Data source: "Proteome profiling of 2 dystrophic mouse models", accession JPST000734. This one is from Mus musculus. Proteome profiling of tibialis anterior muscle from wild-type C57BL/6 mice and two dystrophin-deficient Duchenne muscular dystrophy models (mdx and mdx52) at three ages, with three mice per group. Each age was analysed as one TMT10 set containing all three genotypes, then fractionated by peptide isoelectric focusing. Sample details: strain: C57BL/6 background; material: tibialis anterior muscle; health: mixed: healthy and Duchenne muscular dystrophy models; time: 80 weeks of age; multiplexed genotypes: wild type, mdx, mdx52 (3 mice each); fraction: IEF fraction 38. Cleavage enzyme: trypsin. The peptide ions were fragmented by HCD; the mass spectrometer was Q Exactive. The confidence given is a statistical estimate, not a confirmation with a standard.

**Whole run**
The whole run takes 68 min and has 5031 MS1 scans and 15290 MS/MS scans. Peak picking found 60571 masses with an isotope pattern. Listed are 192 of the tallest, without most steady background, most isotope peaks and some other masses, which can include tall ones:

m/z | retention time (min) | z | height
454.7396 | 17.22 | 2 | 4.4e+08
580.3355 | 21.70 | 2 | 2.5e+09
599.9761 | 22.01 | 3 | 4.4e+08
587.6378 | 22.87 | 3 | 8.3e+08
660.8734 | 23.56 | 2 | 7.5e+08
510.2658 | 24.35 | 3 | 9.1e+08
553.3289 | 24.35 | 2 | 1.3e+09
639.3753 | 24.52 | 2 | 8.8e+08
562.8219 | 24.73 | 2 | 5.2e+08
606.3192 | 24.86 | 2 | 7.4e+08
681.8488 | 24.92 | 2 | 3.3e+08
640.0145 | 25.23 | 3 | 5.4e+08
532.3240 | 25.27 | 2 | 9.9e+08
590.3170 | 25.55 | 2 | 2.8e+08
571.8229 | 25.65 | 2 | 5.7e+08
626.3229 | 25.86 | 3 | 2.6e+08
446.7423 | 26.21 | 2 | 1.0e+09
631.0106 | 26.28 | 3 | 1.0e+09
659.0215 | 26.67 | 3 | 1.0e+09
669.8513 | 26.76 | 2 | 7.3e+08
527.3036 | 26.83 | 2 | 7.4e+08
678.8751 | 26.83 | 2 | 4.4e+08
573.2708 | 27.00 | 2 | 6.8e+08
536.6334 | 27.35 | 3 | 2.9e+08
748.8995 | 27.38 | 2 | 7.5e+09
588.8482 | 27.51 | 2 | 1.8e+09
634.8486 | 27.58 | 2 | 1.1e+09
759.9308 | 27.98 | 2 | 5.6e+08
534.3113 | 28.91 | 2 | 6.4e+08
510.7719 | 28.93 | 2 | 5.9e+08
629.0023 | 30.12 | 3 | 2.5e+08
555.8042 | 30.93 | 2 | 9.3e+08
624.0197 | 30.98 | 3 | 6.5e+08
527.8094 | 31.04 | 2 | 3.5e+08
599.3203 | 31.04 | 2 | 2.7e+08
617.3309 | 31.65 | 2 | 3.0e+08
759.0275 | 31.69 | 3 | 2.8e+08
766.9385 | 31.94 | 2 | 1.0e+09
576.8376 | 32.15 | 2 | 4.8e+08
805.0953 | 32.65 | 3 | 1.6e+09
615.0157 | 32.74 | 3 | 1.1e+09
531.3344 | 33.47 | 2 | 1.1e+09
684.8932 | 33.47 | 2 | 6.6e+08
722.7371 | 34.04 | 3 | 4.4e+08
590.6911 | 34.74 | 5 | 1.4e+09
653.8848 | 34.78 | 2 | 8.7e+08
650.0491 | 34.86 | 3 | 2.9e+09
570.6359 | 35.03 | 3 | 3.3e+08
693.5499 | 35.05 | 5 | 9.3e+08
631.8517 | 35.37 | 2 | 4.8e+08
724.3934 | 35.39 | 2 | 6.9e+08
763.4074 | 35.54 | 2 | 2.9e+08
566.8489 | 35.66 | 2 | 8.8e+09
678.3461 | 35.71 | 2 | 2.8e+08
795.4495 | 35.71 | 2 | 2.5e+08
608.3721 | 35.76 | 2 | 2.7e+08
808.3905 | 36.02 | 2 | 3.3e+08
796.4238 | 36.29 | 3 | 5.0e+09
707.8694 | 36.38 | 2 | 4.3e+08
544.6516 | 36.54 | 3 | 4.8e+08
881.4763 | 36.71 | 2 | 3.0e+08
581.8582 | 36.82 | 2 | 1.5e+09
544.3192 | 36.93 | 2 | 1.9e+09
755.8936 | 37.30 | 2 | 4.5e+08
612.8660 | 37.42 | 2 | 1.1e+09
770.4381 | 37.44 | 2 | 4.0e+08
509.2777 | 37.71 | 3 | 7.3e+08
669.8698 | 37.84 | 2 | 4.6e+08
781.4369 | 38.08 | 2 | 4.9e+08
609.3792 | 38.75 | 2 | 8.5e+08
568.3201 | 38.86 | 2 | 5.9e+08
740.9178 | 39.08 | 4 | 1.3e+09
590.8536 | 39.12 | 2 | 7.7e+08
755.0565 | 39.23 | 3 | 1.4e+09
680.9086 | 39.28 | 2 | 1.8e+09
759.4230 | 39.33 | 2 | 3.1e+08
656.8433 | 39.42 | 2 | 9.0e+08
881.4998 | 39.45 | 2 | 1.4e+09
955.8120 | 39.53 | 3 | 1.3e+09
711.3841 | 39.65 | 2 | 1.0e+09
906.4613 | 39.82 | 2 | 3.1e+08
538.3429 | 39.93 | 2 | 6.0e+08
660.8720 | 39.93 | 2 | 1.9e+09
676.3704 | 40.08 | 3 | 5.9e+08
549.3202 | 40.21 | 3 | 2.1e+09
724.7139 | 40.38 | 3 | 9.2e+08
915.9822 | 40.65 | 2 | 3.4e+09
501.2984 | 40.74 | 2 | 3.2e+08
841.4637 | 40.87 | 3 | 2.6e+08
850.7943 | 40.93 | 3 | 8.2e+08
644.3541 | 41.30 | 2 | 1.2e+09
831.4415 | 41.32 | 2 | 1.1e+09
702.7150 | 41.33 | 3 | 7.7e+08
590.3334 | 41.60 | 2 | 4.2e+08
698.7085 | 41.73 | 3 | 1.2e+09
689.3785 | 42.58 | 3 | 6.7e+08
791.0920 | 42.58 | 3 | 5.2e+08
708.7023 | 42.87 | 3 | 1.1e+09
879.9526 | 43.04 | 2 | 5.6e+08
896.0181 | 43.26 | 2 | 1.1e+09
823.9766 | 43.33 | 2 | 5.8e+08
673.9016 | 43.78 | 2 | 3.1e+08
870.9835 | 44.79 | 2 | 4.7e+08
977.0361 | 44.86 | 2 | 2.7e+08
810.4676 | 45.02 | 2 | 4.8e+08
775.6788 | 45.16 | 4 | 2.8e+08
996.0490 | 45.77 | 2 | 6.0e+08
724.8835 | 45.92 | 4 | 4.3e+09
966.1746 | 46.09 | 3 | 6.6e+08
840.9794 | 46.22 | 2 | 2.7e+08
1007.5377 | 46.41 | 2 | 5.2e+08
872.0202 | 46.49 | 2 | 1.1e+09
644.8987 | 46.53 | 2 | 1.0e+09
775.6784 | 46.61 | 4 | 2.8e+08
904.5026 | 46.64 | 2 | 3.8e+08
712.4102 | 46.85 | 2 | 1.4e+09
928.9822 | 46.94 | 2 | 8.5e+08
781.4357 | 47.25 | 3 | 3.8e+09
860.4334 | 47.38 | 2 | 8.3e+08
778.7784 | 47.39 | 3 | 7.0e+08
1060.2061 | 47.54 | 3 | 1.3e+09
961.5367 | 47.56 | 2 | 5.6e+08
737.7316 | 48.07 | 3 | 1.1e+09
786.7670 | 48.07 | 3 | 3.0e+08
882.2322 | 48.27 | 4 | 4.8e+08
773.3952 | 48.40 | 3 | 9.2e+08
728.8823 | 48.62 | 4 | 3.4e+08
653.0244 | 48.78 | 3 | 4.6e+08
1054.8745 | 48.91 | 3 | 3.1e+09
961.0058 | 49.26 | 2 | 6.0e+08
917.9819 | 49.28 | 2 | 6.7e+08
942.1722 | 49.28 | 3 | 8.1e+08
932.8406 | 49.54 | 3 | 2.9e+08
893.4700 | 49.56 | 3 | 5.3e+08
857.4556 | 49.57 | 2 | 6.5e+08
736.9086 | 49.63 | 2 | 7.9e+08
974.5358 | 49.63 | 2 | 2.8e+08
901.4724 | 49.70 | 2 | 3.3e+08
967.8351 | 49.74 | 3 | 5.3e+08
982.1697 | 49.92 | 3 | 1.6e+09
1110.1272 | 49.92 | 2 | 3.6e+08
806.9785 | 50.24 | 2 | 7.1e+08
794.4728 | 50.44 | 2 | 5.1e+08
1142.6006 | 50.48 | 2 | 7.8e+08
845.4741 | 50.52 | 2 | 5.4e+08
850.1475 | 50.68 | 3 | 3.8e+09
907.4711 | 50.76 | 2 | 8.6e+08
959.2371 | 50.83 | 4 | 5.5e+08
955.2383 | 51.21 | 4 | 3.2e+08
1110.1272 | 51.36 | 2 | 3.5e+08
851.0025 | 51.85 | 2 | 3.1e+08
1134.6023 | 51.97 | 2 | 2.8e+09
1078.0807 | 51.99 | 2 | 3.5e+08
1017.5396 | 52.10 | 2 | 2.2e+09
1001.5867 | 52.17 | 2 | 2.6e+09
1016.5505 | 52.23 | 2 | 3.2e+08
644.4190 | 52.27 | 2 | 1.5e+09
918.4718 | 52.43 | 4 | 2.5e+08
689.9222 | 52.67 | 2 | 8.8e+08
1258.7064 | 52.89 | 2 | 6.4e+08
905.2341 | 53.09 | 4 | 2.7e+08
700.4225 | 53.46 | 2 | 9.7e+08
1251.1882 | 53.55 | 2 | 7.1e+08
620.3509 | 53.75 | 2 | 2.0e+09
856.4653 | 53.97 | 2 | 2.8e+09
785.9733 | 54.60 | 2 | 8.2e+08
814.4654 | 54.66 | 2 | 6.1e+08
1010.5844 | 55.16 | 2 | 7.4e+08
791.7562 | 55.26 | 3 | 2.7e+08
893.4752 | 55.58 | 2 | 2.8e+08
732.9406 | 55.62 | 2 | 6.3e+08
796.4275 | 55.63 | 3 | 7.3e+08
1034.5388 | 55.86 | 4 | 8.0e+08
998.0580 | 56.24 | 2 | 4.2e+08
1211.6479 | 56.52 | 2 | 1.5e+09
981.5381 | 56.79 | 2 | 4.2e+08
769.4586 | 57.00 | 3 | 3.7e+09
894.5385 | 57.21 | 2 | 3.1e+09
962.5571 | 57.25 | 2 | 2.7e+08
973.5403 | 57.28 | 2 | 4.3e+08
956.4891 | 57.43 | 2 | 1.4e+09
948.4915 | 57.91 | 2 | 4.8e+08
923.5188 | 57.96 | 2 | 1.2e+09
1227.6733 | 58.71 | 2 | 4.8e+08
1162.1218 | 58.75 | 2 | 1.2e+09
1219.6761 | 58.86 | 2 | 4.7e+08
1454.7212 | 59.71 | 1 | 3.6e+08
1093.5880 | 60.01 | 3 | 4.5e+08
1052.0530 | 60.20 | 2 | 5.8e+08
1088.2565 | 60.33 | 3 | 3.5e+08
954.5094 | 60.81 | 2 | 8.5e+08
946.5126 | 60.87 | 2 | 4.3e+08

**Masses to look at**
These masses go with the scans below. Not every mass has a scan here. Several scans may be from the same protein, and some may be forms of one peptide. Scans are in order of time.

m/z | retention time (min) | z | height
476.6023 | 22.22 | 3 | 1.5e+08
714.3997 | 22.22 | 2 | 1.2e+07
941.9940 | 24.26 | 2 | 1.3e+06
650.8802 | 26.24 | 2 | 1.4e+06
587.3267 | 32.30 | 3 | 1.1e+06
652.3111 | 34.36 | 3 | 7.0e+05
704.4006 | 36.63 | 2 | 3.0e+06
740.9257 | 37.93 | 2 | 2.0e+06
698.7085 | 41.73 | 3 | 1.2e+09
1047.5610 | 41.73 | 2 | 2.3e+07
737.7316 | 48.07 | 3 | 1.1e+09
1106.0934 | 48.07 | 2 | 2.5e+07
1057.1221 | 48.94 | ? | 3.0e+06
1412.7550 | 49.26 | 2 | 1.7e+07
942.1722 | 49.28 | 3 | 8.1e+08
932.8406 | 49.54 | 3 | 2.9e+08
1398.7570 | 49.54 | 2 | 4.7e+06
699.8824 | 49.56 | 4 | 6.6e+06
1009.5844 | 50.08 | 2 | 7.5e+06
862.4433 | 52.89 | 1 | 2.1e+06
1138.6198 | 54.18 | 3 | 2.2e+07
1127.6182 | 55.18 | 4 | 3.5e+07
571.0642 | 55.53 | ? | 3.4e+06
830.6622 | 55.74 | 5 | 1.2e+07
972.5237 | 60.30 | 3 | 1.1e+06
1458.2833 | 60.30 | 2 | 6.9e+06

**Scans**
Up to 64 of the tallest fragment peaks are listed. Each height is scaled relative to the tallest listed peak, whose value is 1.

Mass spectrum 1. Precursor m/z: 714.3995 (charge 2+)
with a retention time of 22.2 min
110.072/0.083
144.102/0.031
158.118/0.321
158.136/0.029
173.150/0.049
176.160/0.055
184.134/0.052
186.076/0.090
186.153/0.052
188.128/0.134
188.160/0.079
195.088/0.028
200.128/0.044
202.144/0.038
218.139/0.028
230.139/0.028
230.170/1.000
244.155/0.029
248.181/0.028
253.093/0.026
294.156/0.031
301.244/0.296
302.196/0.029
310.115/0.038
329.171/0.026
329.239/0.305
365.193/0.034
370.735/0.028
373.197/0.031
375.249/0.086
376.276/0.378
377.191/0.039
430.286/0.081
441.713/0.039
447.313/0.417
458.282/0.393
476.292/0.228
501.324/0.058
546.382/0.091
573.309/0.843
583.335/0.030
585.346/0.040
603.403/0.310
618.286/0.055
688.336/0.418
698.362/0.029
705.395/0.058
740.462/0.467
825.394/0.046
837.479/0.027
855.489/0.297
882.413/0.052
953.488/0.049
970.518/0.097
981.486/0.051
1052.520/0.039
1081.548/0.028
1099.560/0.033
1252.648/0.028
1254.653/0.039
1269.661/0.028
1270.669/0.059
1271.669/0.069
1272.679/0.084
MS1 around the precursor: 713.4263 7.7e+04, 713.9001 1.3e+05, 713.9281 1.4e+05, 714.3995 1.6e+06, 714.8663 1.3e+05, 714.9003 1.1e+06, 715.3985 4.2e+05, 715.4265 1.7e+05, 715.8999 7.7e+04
Possible peptides: {"(+229.16)-VEN(+0.98)DHGVAK(+229.16)": "99%"}
From: Titin (Ttn, A2ASS6)
Peaks accounted for:
110.072: H immonium
195.088: internal HG
230.170: cleaved tag
253.093: internal DH
294.156: internal HGV
301.244: a1
310.115: internal DHG
329.239: b1
365.193: internal HGVA
370.735: y5(2+)
376.276: y1
430.286: a2
441.713: b6(2+)
447.313: y2
458.282: b2
546.382: y3
573.309: b3
603.403: y4
688.336: b4
705.395: precursor-H2O(2+)
740.462: y5
825.394: b5
837.479: y6-H2O
855.489: y6
882.413: b6
953.488: y7-NH3
970.518: y7
981.486: b7
1052.520: b8
1081.548: y8-H2O
1099.560: y8

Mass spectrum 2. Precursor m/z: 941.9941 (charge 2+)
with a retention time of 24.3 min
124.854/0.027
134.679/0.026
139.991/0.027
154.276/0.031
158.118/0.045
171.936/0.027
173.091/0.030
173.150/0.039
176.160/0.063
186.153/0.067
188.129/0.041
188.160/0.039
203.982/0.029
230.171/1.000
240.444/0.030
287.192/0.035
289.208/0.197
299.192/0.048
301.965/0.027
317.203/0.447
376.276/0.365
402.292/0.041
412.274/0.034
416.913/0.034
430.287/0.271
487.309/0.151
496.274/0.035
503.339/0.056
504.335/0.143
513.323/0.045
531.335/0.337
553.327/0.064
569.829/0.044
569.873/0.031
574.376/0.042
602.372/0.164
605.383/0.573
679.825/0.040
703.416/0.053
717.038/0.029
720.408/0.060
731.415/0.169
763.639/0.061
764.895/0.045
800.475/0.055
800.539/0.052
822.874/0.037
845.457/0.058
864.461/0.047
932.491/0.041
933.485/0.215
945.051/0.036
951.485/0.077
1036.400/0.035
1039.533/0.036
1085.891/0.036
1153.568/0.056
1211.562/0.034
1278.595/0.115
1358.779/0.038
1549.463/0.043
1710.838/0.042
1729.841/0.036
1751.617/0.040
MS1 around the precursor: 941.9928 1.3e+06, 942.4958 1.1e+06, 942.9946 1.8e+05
Possible peptides: {"(+229.16)-SLTAENSSGSDTQK(+229.16)": "99%"}
From: Titin (Ttn, A2ASS6)
Peaks accounted for:
173.091: internal TA
230.171: cleaved tag
289.208: a1
317.203: b1
376.276: y1
402.292: a2
412.274: b2-H2O
430.287: b2
487.309: y2-NH3
503.339: a3
504.335: y2
513.323: b3-H2O
531.335: b3
574.376: a4
602.372: b4
605.383: y3
703.416: a5
720.408: y4
731.415: b5
845.457: b6
864.461: y6
932.491: b7
933.485: precursor-NH3(2+)
1278.595: b11

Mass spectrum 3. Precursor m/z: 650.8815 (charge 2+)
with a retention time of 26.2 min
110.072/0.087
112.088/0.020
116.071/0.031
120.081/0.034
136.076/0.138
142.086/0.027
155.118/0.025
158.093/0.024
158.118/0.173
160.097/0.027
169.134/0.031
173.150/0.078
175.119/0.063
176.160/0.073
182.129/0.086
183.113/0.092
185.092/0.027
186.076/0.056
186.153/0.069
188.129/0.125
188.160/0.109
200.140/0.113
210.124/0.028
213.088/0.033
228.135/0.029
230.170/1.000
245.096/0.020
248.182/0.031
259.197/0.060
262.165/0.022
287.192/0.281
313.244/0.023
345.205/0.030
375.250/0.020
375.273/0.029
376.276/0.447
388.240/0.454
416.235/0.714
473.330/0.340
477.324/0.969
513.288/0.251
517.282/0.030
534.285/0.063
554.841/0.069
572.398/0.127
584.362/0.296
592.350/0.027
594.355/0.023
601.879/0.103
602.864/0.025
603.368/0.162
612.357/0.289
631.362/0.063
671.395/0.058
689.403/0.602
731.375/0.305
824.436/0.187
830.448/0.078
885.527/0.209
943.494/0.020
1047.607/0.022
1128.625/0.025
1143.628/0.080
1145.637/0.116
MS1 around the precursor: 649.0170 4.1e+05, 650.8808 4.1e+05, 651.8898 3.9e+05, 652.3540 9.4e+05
Possible peptides: {"(+229.16)-GEPVPDTK(+229.16)": "99%"}
From: Titin (Ttn, A2ASS6)
Peaks accounted for:
185.092: internal PD-CO
213.088: internal PD
230.170: cleaved tag
259.197: a1
287.192: b1
345.205: y4(2+)
376.276: y1
388.240: a2
416.235: b2
477.324: y2
513.288: b3
584.362: a4
592.350: y3
612.357: b4
671.395: y4-H2O
689.403: y4
824.436: b6
885.527: y6

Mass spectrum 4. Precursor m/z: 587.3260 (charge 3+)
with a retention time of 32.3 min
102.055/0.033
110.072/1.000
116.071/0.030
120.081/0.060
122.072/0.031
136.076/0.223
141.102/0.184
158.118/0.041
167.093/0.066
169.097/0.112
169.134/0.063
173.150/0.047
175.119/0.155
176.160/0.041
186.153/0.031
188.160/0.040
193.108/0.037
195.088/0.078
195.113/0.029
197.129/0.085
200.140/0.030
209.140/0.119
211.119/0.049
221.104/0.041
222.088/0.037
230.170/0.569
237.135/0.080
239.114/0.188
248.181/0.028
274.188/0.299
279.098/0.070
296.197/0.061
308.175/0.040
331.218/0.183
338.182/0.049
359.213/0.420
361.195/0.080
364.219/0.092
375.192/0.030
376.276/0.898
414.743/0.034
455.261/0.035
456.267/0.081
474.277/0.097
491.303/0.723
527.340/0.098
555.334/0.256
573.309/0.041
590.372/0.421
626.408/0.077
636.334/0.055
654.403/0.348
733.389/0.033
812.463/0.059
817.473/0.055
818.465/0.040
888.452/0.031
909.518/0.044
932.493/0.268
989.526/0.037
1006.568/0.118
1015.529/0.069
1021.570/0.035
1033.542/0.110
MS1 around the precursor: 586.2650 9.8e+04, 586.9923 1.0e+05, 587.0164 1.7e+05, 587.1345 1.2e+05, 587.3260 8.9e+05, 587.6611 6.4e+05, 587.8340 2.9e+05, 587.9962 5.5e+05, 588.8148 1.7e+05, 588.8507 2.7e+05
Possible peptides: {"(+229.16)-EPVVYDTHVN(+0.98)K(+229.16)": "99%"}
From: Titin (Ttn, A2ASS6)
Peaks accounted for:
102.055: E immonium
110.072: H immonium
136.076: Y immonium
169.134: internal PV-CO
197.129: internal PV
209.140: internal HV-CO
211.119: internal TH-CO
221.104: internal TH-H2O
230.170: cleaved tag
237.135: internal HV
239.114: internal TH
279.098: internal YD
296.197: internal PVV
331.218: a1
338.182: internal THV
359.213: b1
364.219: y4(2+)
376.276: y1
414.743: y5(2+)
456.267: b2
474.277: y2-NH3
491.303: y2
527.340: a3
555.334: b3
590.372: y3
626.408: a4
654.403: b4
817.473: b5
932.493: b6
1015.529: b7-H2O
1033.542: b7

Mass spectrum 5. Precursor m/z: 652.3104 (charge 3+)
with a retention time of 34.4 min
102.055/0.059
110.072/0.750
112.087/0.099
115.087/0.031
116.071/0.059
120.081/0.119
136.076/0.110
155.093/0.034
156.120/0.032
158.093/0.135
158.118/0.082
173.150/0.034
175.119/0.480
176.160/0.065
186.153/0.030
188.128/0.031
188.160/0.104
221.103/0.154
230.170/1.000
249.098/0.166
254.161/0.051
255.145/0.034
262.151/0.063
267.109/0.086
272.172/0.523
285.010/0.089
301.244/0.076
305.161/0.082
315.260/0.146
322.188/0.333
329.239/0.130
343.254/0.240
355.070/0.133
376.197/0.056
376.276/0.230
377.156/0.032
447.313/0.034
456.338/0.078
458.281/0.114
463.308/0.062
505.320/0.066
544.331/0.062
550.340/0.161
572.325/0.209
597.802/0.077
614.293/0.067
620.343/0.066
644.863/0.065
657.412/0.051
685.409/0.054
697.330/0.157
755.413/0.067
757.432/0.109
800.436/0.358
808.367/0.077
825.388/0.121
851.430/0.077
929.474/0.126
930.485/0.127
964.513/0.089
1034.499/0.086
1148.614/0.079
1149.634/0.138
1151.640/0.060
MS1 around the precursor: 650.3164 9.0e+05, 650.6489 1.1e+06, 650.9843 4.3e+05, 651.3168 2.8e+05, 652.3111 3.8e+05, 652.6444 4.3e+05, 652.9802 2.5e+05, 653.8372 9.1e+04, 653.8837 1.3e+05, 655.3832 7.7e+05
Possible peptides: {"(+229.16)-VENLDEHQM(+15.99)YEFR": "99%"}
From: Titin (Ttn, A2ASS6)
Peaks accounted for:
102.055: E immonium
110.072: H immonium
112.087: R-NH3 immonium
120.081: F immonium
136.076: Y immonium
158.093: y1-NH3
175.119: y1
230.170: cleaved tag
301.244: a1
305.161: y2-NH3
322.188: y2
329.239: b1
458.281: b2
544.331: a3
572.325: b3
597.802: b8(2+)
614.293: y4
657.412: a4
685.409: b4
697.330: y5-CH4SO
800.436: b5
808.367: b11-H2O(2+)
825.388: y6-CH4SO
929.474: b6
930.485: b6 M+1

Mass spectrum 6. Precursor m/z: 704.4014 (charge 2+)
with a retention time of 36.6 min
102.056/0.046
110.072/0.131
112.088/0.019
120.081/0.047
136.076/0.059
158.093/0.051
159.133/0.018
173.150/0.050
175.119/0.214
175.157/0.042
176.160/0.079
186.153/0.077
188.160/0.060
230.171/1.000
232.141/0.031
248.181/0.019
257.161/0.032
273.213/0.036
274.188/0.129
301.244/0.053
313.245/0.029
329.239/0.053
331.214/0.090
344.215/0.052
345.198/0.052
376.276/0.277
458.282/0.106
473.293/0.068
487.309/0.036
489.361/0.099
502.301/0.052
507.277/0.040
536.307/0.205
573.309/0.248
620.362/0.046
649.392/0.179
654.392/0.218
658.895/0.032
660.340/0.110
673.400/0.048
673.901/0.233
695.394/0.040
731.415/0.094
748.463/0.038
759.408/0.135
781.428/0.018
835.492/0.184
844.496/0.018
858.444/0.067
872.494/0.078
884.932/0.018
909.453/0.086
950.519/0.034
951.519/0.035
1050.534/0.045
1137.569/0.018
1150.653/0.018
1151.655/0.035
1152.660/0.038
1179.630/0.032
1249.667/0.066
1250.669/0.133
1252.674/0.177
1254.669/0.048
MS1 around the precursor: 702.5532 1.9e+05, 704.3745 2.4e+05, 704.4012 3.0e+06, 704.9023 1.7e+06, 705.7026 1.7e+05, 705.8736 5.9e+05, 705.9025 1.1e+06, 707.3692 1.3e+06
Possible peptides: {"(+229.16)-K(+100.02)DSVLC(+57.02)K(+229.16)": "90%"}
From: Titin (Ttn, A2ASS6)
Peaks accounted for:
230.171: cleaved tag
376.276: y1
458.282: b1
536.307: y2
573.309: b2
649.392: y3
660.340: b3
695.394: precursor-H2O(2+)
731.415: a4
748.463: y4
759.408: b4
835.492: y5
844.496: a5
872.494: b5
950.519: y6
951.519: y6 M+1

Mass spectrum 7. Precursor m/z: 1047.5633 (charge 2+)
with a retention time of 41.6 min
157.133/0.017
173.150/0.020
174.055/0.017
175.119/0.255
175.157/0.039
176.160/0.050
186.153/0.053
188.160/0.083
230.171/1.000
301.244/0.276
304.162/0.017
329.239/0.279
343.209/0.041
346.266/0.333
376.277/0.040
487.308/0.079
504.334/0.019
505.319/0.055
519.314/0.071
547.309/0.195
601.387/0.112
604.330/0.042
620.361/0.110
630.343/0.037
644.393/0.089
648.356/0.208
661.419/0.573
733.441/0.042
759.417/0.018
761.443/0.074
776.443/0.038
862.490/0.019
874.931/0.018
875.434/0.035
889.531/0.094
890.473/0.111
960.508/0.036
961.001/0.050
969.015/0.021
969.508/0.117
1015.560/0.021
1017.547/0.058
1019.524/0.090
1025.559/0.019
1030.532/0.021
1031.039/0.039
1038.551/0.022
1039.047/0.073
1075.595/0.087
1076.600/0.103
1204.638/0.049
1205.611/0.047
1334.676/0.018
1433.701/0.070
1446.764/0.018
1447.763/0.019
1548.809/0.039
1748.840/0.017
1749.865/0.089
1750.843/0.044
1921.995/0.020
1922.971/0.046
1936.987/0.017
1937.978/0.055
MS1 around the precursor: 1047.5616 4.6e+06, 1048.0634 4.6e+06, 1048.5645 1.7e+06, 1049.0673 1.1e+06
Possible peptides: {"(+229.16)-VW(+31.99)TIEEGELDK(+229.16)ER": "90%"}
From: Titin (Ttn, A2ASS6)
Peaks accounted for:
175.119: y1
230.171: cleaved tag
301.244: a1
304.162: y2
329.239: b1
487.308: internal K(+229.16)E
519.314: a2
547.309: b2
620.361: a3
630.343: b3-H2O
644.393: y3-NH3
648.356: b3
661.419: y3
733.441: a4
759.417: y4-NH3
761.443: b4
776.443: y4
874.931: y12-NH3(2+)
875.434: y12-NH3(2+) M+1
889.531: y5
960.508: b12(2+)
961.001: b12(2+) M+1
1019.524: b6
1038.551: precursor-H2O(2+)
1039.047: precursor-NH3(2+)
1075.595: y7
1076.600: y7 M+1
1204.638: y8
1433.701: b10
1446.764: y10
1447.763: y10 M+1
1748.840: y12-NH3

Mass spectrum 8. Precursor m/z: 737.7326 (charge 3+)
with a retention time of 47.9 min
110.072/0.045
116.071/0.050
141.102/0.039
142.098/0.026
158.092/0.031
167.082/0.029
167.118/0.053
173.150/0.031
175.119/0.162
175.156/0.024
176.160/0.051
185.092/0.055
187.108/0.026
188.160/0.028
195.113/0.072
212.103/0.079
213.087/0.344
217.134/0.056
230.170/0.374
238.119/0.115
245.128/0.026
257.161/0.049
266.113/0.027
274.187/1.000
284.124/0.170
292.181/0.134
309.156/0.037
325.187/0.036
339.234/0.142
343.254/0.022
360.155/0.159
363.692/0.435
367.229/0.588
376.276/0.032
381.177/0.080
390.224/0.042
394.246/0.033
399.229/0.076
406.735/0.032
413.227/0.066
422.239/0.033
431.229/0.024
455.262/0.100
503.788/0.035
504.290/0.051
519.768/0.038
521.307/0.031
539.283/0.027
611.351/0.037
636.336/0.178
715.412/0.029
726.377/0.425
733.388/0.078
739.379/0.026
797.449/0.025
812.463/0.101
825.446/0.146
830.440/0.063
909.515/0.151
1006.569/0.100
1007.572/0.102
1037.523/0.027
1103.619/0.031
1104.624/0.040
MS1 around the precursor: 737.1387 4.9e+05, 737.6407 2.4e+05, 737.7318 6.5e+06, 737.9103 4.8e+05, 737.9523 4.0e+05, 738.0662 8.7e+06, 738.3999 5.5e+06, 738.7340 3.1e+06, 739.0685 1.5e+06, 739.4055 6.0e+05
Possible peptides: {"(+229.16)-HPFDVPDAPPPPNIVDVR": "99%"}
From: Titin (Ttn, A2ASS6)
Peaks accounted for:
110.072: H immonium
158.092: y1-NH3
175.119: y1
185.092: internal PD-CO
195.113: y3(2+)
212.103: internal PN
213.087: internal PD
217.134: internal PF-CO
230.170: cleaved tag
245.128: internal PF
257.161: y2-NH3
274.187: y2
284.124: internal PDA
292.181: y5-H2O(2+)
309.156: internal PPN
325.187: internal PNI
339.234: a1
360.155: internal PFD
363.692: b4(2+)
367.229: b1
381.177: internal PDAP
406.735: y7(2+)
413.227: b5(2+)
422.239: internal PPNI
455.262: y8(2+)
503.788: y9(2+)
521.307: internal PPNIV
539.283: internal PNIVD
611.351: b3
636.336: y12-H2O(2+)
715.412: y6
726.377: b4
797.449: a5
812.463: y7
825.446: b5
909.515: y8
1006.569: y9
1007.572: y9 M+1
1037.523: b7
1103.619: y10
1104.624: y10 M+1

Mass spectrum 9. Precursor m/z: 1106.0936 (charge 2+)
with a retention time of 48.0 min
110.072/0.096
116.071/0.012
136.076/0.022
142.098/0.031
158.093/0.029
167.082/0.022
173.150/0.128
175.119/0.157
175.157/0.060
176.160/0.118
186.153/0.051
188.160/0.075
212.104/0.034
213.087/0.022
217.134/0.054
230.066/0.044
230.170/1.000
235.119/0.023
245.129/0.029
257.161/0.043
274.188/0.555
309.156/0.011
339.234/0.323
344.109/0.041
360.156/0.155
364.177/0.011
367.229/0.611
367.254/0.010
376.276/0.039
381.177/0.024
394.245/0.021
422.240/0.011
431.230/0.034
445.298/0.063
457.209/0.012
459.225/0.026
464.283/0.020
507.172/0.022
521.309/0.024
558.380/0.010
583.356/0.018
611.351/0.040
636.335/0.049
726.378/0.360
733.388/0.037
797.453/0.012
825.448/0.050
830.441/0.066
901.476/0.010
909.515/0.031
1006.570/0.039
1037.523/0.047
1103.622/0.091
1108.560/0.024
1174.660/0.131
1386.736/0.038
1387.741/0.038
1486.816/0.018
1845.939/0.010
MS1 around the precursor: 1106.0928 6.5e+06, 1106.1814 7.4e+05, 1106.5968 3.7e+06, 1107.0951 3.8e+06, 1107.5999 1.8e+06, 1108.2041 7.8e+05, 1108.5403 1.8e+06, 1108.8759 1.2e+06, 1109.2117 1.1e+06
The same neutral mass as scan 8, at another charge and at about the same time. Shared peaks include that scan's b4, b5, b7, y1, y2, y8, y9 and y10.
Possible peptides: {"(+229.16)-HPFDVPDAPPPPNIVDVR": "99%"}
From: Titin (Ttn, A2ASS6)
Peaks accounted for:
110.072: H immonium
158.093: y1-NH3
175.119: y1
212.104: internal PN
213.087: internal PD
217.134: internal PF-CO
230.170: cleaved tag
245.129: internal PF
257.161: y2-NH3
274.188: y2
309.156: internal PPN
339.234: a1
360.156: internal PFD
367.229: b1
381.177: internal PDAP
422.240: internal PPNI
459.225: internal PFDV
464.283: b2
521.309: internal PPNIV
583.356: a3
611.351: b3
636.335: y12-H2O(2+)
726.378: b4
797.453: a5
825.448: b5
909.515: y8
1006.570: y9
1037.523: b7
1103.622: y10
1108.560: b8
1174.660: y11
1386.736: y13
1387.741: y13 M+1

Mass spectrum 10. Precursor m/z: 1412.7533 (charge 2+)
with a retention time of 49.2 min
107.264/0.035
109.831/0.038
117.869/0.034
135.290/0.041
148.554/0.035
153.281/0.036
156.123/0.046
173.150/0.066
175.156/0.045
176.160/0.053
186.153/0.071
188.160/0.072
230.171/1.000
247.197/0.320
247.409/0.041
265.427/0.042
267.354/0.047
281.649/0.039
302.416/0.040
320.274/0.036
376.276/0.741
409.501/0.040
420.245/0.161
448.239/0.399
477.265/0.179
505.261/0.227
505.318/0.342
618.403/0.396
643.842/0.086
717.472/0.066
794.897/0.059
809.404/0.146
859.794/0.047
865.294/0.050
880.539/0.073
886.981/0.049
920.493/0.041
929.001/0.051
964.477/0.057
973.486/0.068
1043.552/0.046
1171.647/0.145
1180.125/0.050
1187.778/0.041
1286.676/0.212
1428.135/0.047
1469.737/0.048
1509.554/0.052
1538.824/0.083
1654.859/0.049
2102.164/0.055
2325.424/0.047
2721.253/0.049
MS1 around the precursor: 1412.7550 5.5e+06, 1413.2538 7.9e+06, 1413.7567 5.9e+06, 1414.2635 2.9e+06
Possible peptides: {"(+229.16)-W(+31.99)GPPK(+229.16)DDGGSEITNYVLEK(+229.16)": "90%"}
From: Titin (Ttn, A2ASS6)
Peaks accounted for:
230.171: cleaved tag
376.276: y1
420.245: a1
448.239: b1
477.265: a2
505.261: b2
505.318: y2
618.403: y3
717.472: y4
880.539: y5
964.477: b14-NH3(2+)
1171.647: b6
1180.125: y18-H2O(2+)
1286.676: b7
1469.737: b10-H2O
1538.824: y12

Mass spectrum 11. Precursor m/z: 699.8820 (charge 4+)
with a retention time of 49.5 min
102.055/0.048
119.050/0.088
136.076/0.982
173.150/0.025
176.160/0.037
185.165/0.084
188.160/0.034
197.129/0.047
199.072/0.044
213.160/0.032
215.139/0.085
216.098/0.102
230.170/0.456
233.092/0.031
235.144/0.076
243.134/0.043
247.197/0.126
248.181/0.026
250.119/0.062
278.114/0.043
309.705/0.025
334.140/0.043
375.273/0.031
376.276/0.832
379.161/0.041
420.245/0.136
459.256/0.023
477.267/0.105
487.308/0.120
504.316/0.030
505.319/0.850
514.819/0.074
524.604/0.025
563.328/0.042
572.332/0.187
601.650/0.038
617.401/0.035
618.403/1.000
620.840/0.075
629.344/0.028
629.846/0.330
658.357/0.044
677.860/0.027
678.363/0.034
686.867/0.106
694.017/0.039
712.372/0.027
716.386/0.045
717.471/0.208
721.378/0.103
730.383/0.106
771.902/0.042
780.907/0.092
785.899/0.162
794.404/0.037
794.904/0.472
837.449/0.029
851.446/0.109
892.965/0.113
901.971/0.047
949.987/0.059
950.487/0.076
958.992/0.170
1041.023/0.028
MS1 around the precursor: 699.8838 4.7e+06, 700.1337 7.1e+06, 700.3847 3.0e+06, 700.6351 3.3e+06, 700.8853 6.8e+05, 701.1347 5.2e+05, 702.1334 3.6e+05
Relative to scan 10, the neutral mass is about 27.99 Da lighter. Recurring here: that scan's y1, y2, y3 and y4. Shifted by that mass: scan 10's b1 to 420.245, b2 to 477.267.
Possible peptides: {"(+229.16)-W(+3.99)GPPK(+229.16)DDGGSEITNYVLEK(+229.16)": "90%"}
From: Titin (Ttn, A2ASS6)
Peaks accounted for:
102.055: E immonium
136.076: Y immonium
185.165: internal VL-CO
197.129: internal IT-H2O
213.160: internal VL
215.139: internal IT
216.098: internal TN
230.170: cleaved tag
243.134: internal EI
250.119: internal NY-CO
278.114: internal NY
309.705: y3(2+)
376.276: y1
379.161: internal TNY
420.245: b1
459.256: b2-H2O
477.267: b2
487.308: y2-H2O
505.319: y2
514.819: b5(2+)
563.328: b6-H2O(2+)
572.332: b6(2+)
618.403: y3
620.840: b7-H2O(2+)
629.846: b7(2+)
658.357: b8(2+)
677.860: b9-H2O(2+)
678.363: b9-H2O(2+) M+1
686.867: b9(2+)
717.471: y4
721.378: b10-H2O(2+)
730.383: b10(2+)
785.899: b11-H2O(2+)
794.904: b11(2+)
851.446: b12(2+)
892.965: b13-H2O(2+)
901.971: b13(2+)
949.987: b14-H2O(2+)
950.487: b14-NH3(2+)
958.992: b14(2+)

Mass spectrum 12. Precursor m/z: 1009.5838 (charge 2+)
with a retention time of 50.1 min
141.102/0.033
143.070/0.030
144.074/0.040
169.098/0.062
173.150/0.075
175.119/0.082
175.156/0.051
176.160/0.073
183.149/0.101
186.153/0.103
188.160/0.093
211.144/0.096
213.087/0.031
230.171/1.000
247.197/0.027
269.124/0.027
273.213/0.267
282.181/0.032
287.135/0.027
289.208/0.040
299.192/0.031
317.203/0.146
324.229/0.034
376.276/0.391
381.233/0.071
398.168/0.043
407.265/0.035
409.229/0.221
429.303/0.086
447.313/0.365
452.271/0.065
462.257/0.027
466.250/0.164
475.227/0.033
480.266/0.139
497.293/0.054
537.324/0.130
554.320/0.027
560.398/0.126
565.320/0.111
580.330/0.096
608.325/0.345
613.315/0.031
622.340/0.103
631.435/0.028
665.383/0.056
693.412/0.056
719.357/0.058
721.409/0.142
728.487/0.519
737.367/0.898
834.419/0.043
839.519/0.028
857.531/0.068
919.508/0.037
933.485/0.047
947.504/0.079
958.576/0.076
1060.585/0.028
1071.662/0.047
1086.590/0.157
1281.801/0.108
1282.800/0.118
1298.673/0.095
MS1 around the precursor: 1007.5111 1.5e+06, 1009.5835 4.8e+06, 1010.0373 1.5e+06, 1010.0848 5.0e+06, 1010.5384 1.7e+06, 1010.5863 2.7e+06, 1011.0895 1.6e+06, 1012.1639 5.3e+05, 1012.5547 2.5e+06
Possible peptides: no confident match

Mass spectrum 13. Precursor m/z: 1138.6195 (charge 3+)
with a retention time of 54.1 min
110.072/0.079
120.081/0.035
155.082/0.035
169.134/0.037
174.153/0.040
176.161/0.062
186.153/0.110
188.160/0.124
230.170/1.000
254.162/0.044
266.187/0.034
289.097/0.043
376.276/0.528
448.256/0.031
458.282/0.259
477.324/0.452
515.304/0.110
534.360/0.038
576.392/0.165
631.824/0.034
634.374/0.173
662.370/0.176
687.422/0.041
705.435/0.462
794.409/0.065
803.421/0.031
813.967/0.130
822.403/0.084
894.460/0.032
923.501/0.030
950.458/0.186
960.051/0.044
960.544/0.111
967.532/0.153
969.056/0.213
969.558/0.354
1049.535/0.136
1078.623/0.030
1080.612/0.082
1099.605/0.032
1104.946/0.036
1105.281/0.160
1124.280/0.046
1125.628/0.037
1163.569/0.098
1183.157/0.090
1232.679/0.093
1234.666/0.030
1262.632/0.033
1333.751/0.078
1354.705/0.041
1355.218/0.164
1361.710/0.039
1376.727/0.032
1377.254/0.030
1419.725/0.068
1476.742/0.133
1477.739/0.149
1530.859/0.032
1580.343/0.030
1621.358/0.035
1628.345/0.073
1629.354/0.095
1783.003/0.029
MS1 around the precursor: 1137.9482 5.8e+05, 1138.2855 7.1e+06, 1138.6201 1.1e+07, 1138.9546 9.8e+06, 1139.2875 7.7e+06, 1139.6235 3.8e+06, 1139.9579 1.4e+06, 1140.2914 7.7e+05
Possible peptides: {"(+229.16)-K(+100.02)GFC(+57.02)QVNVVDRPGPPVGPVIFDEVTK(+229.16) as its M+1 isotope": "90%"}
From: Titin (Ttn, A2ASS6)
Peaks accounted for:
120.081: F immonium
155.082: internal PG
230.170: cleaved tag
254.162: internal RP
289.097: internal C(+57.02)Q
376.276: y1
448.256: internal PGPPV
458.282: b1
477.324: y2
515.304: b2
576.392: y3
631.824: b8(2+)
634.374: a3
662.370: b3
687.422: y4-H2O
705.435: y4
794.409: a4
813.967: y13(2+)
822.403: b4
950.458: b5
960.051: y16-H2O(2+)
960.544: y16-NH3(2+)
967.532: y6
969.056: y16(2+)
969.558: y16(2+) M+1
1049.535: b6
1080.612: y7
1125.628: y19(2+)
1163.569: b7
1262.632: b8
1333.751: y10
1354.705: b22(2+)
1355.218: b22(2+) M+1
1361.710: b9
1476.742: b10
1477.739: b10 M+1

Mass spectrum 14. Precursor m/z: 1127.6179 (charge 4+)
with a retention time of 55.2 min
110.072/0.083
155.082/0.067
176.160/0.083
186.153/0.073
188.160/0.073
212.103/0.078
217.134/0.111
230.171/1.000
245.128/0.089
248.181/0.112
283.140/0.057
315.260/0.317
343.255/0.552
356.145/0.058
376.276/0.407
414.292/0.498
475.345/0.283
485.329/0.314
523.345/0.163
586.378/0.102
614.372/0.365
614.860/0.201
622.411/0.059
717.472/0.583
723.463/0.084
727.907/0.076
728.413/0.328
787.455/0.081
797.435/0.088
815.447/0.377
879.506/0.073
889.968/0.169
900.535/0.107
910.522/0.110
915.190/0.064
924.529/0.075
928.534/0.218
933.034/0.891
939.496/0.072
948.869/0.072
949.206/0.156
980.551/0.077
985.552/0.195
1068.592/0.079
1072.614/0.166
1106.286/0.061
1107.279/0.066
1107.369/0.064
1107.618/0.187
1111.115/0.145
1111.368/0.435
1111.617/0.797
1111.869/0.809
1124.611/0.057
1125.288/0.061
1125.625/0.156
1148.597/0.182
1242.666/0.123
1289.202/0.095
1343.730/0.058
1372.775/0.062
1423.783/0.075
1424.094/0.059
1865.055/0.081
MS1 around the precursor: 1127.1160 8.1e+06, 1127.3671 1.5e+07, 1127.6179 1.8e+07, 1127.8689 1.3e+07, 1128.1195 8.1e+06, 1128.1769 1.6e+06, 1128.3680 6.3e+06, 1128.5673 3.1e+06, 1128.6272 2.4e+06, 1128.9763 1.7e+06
Possible peptides: {"(+229.16)-IAAENSIGM(+15.99)GPFVETPNALVIRDP(+15.99)ITVPERPEDLEVK(+229.16)": "5%", "(+229.16)-IAAENSIGM(+15.99)GPFVETPNALVIRDPITVP(+15.99)ERPEDLEVK(+229.16)": "5%", "(+229.16)-IAAENSIGM(+15.99)GPFVETP(+15.99)NALVIRDPITVPERPEDLEVK(+229.16)": "5%", "(+229.16)-IAAENSIGM(+15.99)GP(+15.99)FVETPNALVIRDPITVPERPEDLEVK(+229.16)": "5%"}
Too few site-determining ions to place the modification firmly.
From: Titin (Ttn, A2ASS6), if the peptide is right
Peaks accounted for (top candidate):
230.171: cleaved tag
283.140: internal PNA
315.260: a1
343.255: b1
376.276: y1
414.292: b2
475.345: y2
485.329: b3
586.378: y3-H2O
614.372: b4
717.472: y4
728.413: b5
787.455: a6
797.435: b6-H2O
815.447: b6
900.535: a7
910.522: b7-H2O
928.534: b7
985.552: b8
1068.592: b9-CH4SO
1111.617: precursor-CH4SO(4+)
1111.869: precursor-CH4SO(4+) M+1
1343.730: y9

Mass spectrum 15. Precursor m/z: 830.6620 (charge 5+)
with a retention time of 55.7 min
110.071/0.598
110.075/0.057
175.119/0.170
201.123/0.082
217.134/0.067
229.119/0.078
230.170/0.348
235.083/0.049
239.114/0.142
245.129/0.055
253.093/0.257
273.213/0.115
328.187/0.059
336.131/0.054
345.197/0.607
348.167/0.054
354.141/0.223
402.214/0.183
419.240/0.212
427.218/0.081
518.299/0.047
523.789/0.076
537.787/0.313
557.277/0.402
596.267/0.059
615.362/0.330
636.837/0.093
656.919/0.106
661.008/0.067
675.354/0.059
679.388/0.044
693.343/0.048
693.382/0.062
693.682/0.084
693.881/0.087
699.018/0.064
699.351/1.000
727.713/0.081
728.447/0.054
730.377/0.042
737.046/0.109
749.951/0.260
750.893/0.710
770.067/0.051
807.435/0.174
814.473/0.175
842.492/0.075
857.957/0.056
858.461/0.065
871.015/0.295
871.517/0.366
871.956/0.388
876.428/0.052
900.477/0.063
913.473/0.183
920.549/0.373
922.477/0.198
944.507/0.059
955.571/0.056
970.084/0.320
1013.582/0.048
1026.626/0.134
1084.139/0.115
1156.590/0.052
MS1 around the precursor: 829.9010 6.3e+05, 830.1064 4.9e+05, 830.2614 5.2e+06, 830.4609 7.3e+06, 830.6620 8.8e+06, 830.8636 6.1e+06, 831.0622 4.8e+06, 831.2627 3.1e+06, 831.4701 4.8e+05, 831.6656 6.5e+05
Possible peptides: {"(+229.16)-DPDC(+57.02)K(+229.16)PTIDLETHDIVVIEGEK(+229.16)LNIPVPFR as its M+2 isotope": "99%"}
From: Titin (Ttn, A2ASS6)
Peaks accounted for:
110.071: H immonium
175.119: y1
201.123: internal ID-CO
217.134: internal PF-CO
229.119: internal ID
230.170: cleaved tag
239.114: internal TH
245.129: internal PF
253.093: internal HD
328.187: internal DIV
336.131: internal THD-H2O
345.197: b1
354.141: internal THD
402.214: y3-NH3
419.240: y3
427.218: internal PTID
518.299: internal C(+57.02)K(+229.16)
537.787: b5(2+)
557.277: b3
615.362: y5
636.837: b7(2+)
656.919: y9(2+)
661.008: b13(3+)
693.382: b8(2+)
693.881: b8(2+) M+1
699.351: b14(3+)
728.447: y6
730.377: internal PDC(+57.02)K(+229.16)
737.046: b15(3+)
749.951: y11(2+)
750.893: b9(2+)
770.067: b16(3+)
807.435: b10(2+)
814.473: y12(2+)
842.492: y7
871.015: y13(2+)
871.517: y13(2+) M+1
871.956: b11(2+)
913.473: b12-H2O(2+)
920.549: y14(2+)
922.477: b12(2+)
955.571: y8
970.084: y15(2+)
1026.626: y16(2+)
1084.139: y17(2+)

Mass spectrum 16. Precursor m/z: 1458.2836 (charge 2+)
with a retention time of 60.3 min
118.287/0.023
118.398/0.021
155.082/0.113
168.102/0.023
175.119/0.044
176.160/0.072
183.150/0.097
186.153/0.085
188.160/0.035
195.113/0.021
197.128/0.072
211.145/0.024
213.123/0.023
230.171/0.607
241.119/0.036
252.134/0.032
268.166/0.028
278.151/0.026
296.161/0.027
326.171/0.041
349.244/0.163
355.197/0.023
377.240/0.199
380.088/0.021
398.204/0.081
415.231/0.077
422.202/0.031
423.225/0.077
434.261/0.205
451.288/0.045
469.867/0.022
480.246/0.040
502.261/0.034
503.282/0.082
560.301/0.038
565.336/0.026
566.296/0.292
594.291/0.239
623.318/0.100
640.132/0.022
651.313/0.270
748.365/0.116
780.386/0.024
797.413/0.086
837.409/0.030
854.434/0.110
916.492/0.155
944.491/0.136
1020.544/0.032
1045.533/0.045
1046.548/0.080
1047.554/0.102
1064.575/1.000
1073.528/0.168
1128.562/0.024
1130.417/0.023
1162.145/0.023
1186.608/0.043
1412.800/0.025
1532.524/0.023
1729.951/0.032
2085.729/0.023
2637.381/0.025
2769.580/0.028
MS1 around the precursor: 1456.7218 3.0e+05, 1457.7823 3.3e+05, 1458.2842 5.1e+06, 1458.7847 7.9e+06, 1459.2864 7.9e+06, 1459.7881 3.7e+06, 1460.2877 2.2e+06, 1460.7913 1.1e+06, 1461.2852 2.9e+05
Possible peptides: {"(+229.16)-FGC(+57.02)GPPVEIGPILAVDPLGPPTSPE(+14.02)R": "90%"}
From: Titin (Ttn, A2ASS6)
Peaks accounted for:
155.082: internal GP
175.119: y1
183.150: internal PI-CO
195.113: internal PP
197.128: internal PV
211.145: internal PI
213.123: internal PE(+14.02)-CO
230.171: cleaved tag
241.119: internal PE(+14.02)
252.134: internal GPP
268.166: internal IGP
278.151: internal PPT-H2O
296.161: internal PPT
326.171: internal PVE
349.244: a1
377.240: b1
398.204: y3-NH3
415.231: y3
423.225: internal PPVE
434.261: b2
480.246: internal PPTSP
502.261: y4
566.296: a3
594.291: b3
623.318: a4
651.313: b4
748.365: b5
780.386: y7-NH3
797.413: y7
837.409: y8-NH3
854.434: y8
916.492: a7
944.491: b7
1045.533: a8
1047.554: y10-NH3
1064.575: y10
1073.528: b8
1186.608: b9
1729.951: y17

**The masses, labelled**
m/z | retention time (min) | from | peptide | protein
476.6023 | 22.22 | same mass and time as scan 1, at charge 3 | (+229.16)-VEN(+0.98)DHGVAK(+229.16) | Ttn
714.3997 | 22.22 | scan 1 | (+229.16)-VEN(+0.98)DHGVAK(+229.16) | Ttn
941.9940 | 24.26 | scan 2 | (+229.16)-SLTAENSSGSDTQK(+229.16) | Ttn
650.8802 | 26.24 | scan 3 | (+229.16)-GEPVPDTK(+229.16) | Ttn
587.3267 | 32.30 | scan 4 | (+229.16)-EPVVYDTHVN(+0.98)K(+229.16) | Ttn
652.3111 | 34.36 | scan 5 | (+229.16)-VENLDEHQM(+15.99)YEFR | Ttn
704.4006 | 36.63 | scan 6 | (+229.16)-K(+100.02)DSVLC(+57.02)K(+229.16) | Ttn
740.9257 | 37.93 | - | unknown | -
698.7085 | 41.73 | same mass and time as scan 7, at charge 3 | (+229.16)-VW(+31.99)TIEEGELDK(+229.16)ER | Ttn
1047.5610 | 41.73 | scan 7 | (+229.16)-VW(+31.99)TIEEGELDK(+229.16)ER | Ttn
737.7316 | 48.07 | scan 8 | (+229.16)-HPFDVPDAPPPPNIVDVR | Ttn
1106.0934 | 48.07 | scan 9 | (+229.16)-HPFDVPDAPPPPNIVDVR | Ttn
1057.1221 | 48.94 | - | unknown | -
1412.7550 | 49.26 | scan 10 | (+229.16)-W(+31.99)GPPK(+229.16)DDGGSEITNYVLEK(+229.16) | Ttn
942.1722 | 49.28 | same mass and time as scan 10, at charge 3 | (+229.16)-W(+31.99)GPPK(+229.16)DDGGSEITNYVLEK(+229.16) | Ttn
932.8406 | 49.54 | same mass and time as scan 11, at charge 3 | (+229.16)-W(+3.99)GPPK(+229.16)DDGGSEITNYVLEK(+229.16) | Ttn
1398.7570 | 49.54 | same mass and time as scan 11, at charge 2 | (+229.16)-W(+3.99)GPPK(+229.16)DDGGSEITNYVLEK(+229.16) | Ttn
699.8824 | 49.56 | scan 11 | (+229.16)-W(+3.99)GPPK(+229.16)DDGGSEITNYVLEK(+229.16) | Ttn
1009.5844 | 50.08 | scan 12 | unknown | -
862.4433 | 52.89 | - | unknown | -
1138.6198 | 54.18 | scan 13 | (+229.16)-K(+100.02)GFC(+57.02)QVNVVDRPGPPVGPVIFDEVTK(+229.16) as its M+1 isotope | Ttn
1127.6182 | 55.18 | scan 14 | (+229.16)-IAAENSIGM(+15.99)GPFVETPNALVIRDP(+15.99)ITVPERPEDLEVK(+229.16) (only a guess) | Ttn, if the peptide is right
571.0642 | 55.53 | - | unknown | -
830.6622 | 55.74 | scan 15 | (+229.16)-DPDC(+57.02)K(+229.16)PTIDLETHDIVVIEGEK(+229.16)LNIPVPFR as its M+2 isotope | Ttn
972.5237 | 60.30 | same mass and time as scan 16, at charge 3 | (+229.16)-FGC(+57.02)GPPVEIGPILAVDPLGPPTSPE(+14.02)R | Ttn
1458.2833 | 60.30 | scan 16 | (+229.16)-FGC(+57.02)GPPVEIGPILAVDPLGPPTSPE(+14.02)R | Ttn

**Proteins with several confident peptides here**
- Scans 1, 2, 3, 4, 5, 6, 7, 8, 9, 10, 11, 13, 15 and 16: 12 peptides of Titin (Ttn, A2ASS6). These scans cover residues 15427-15434, 16171-16200, 16572-16580, 16604-16610, 16926-16938, 17064-17089, 17145-17157, 17951-17961, 18690-18715, 20759-20772, 21886-21904 and 21960-21977 of its 35213 residues. Scan 14 may belong here too.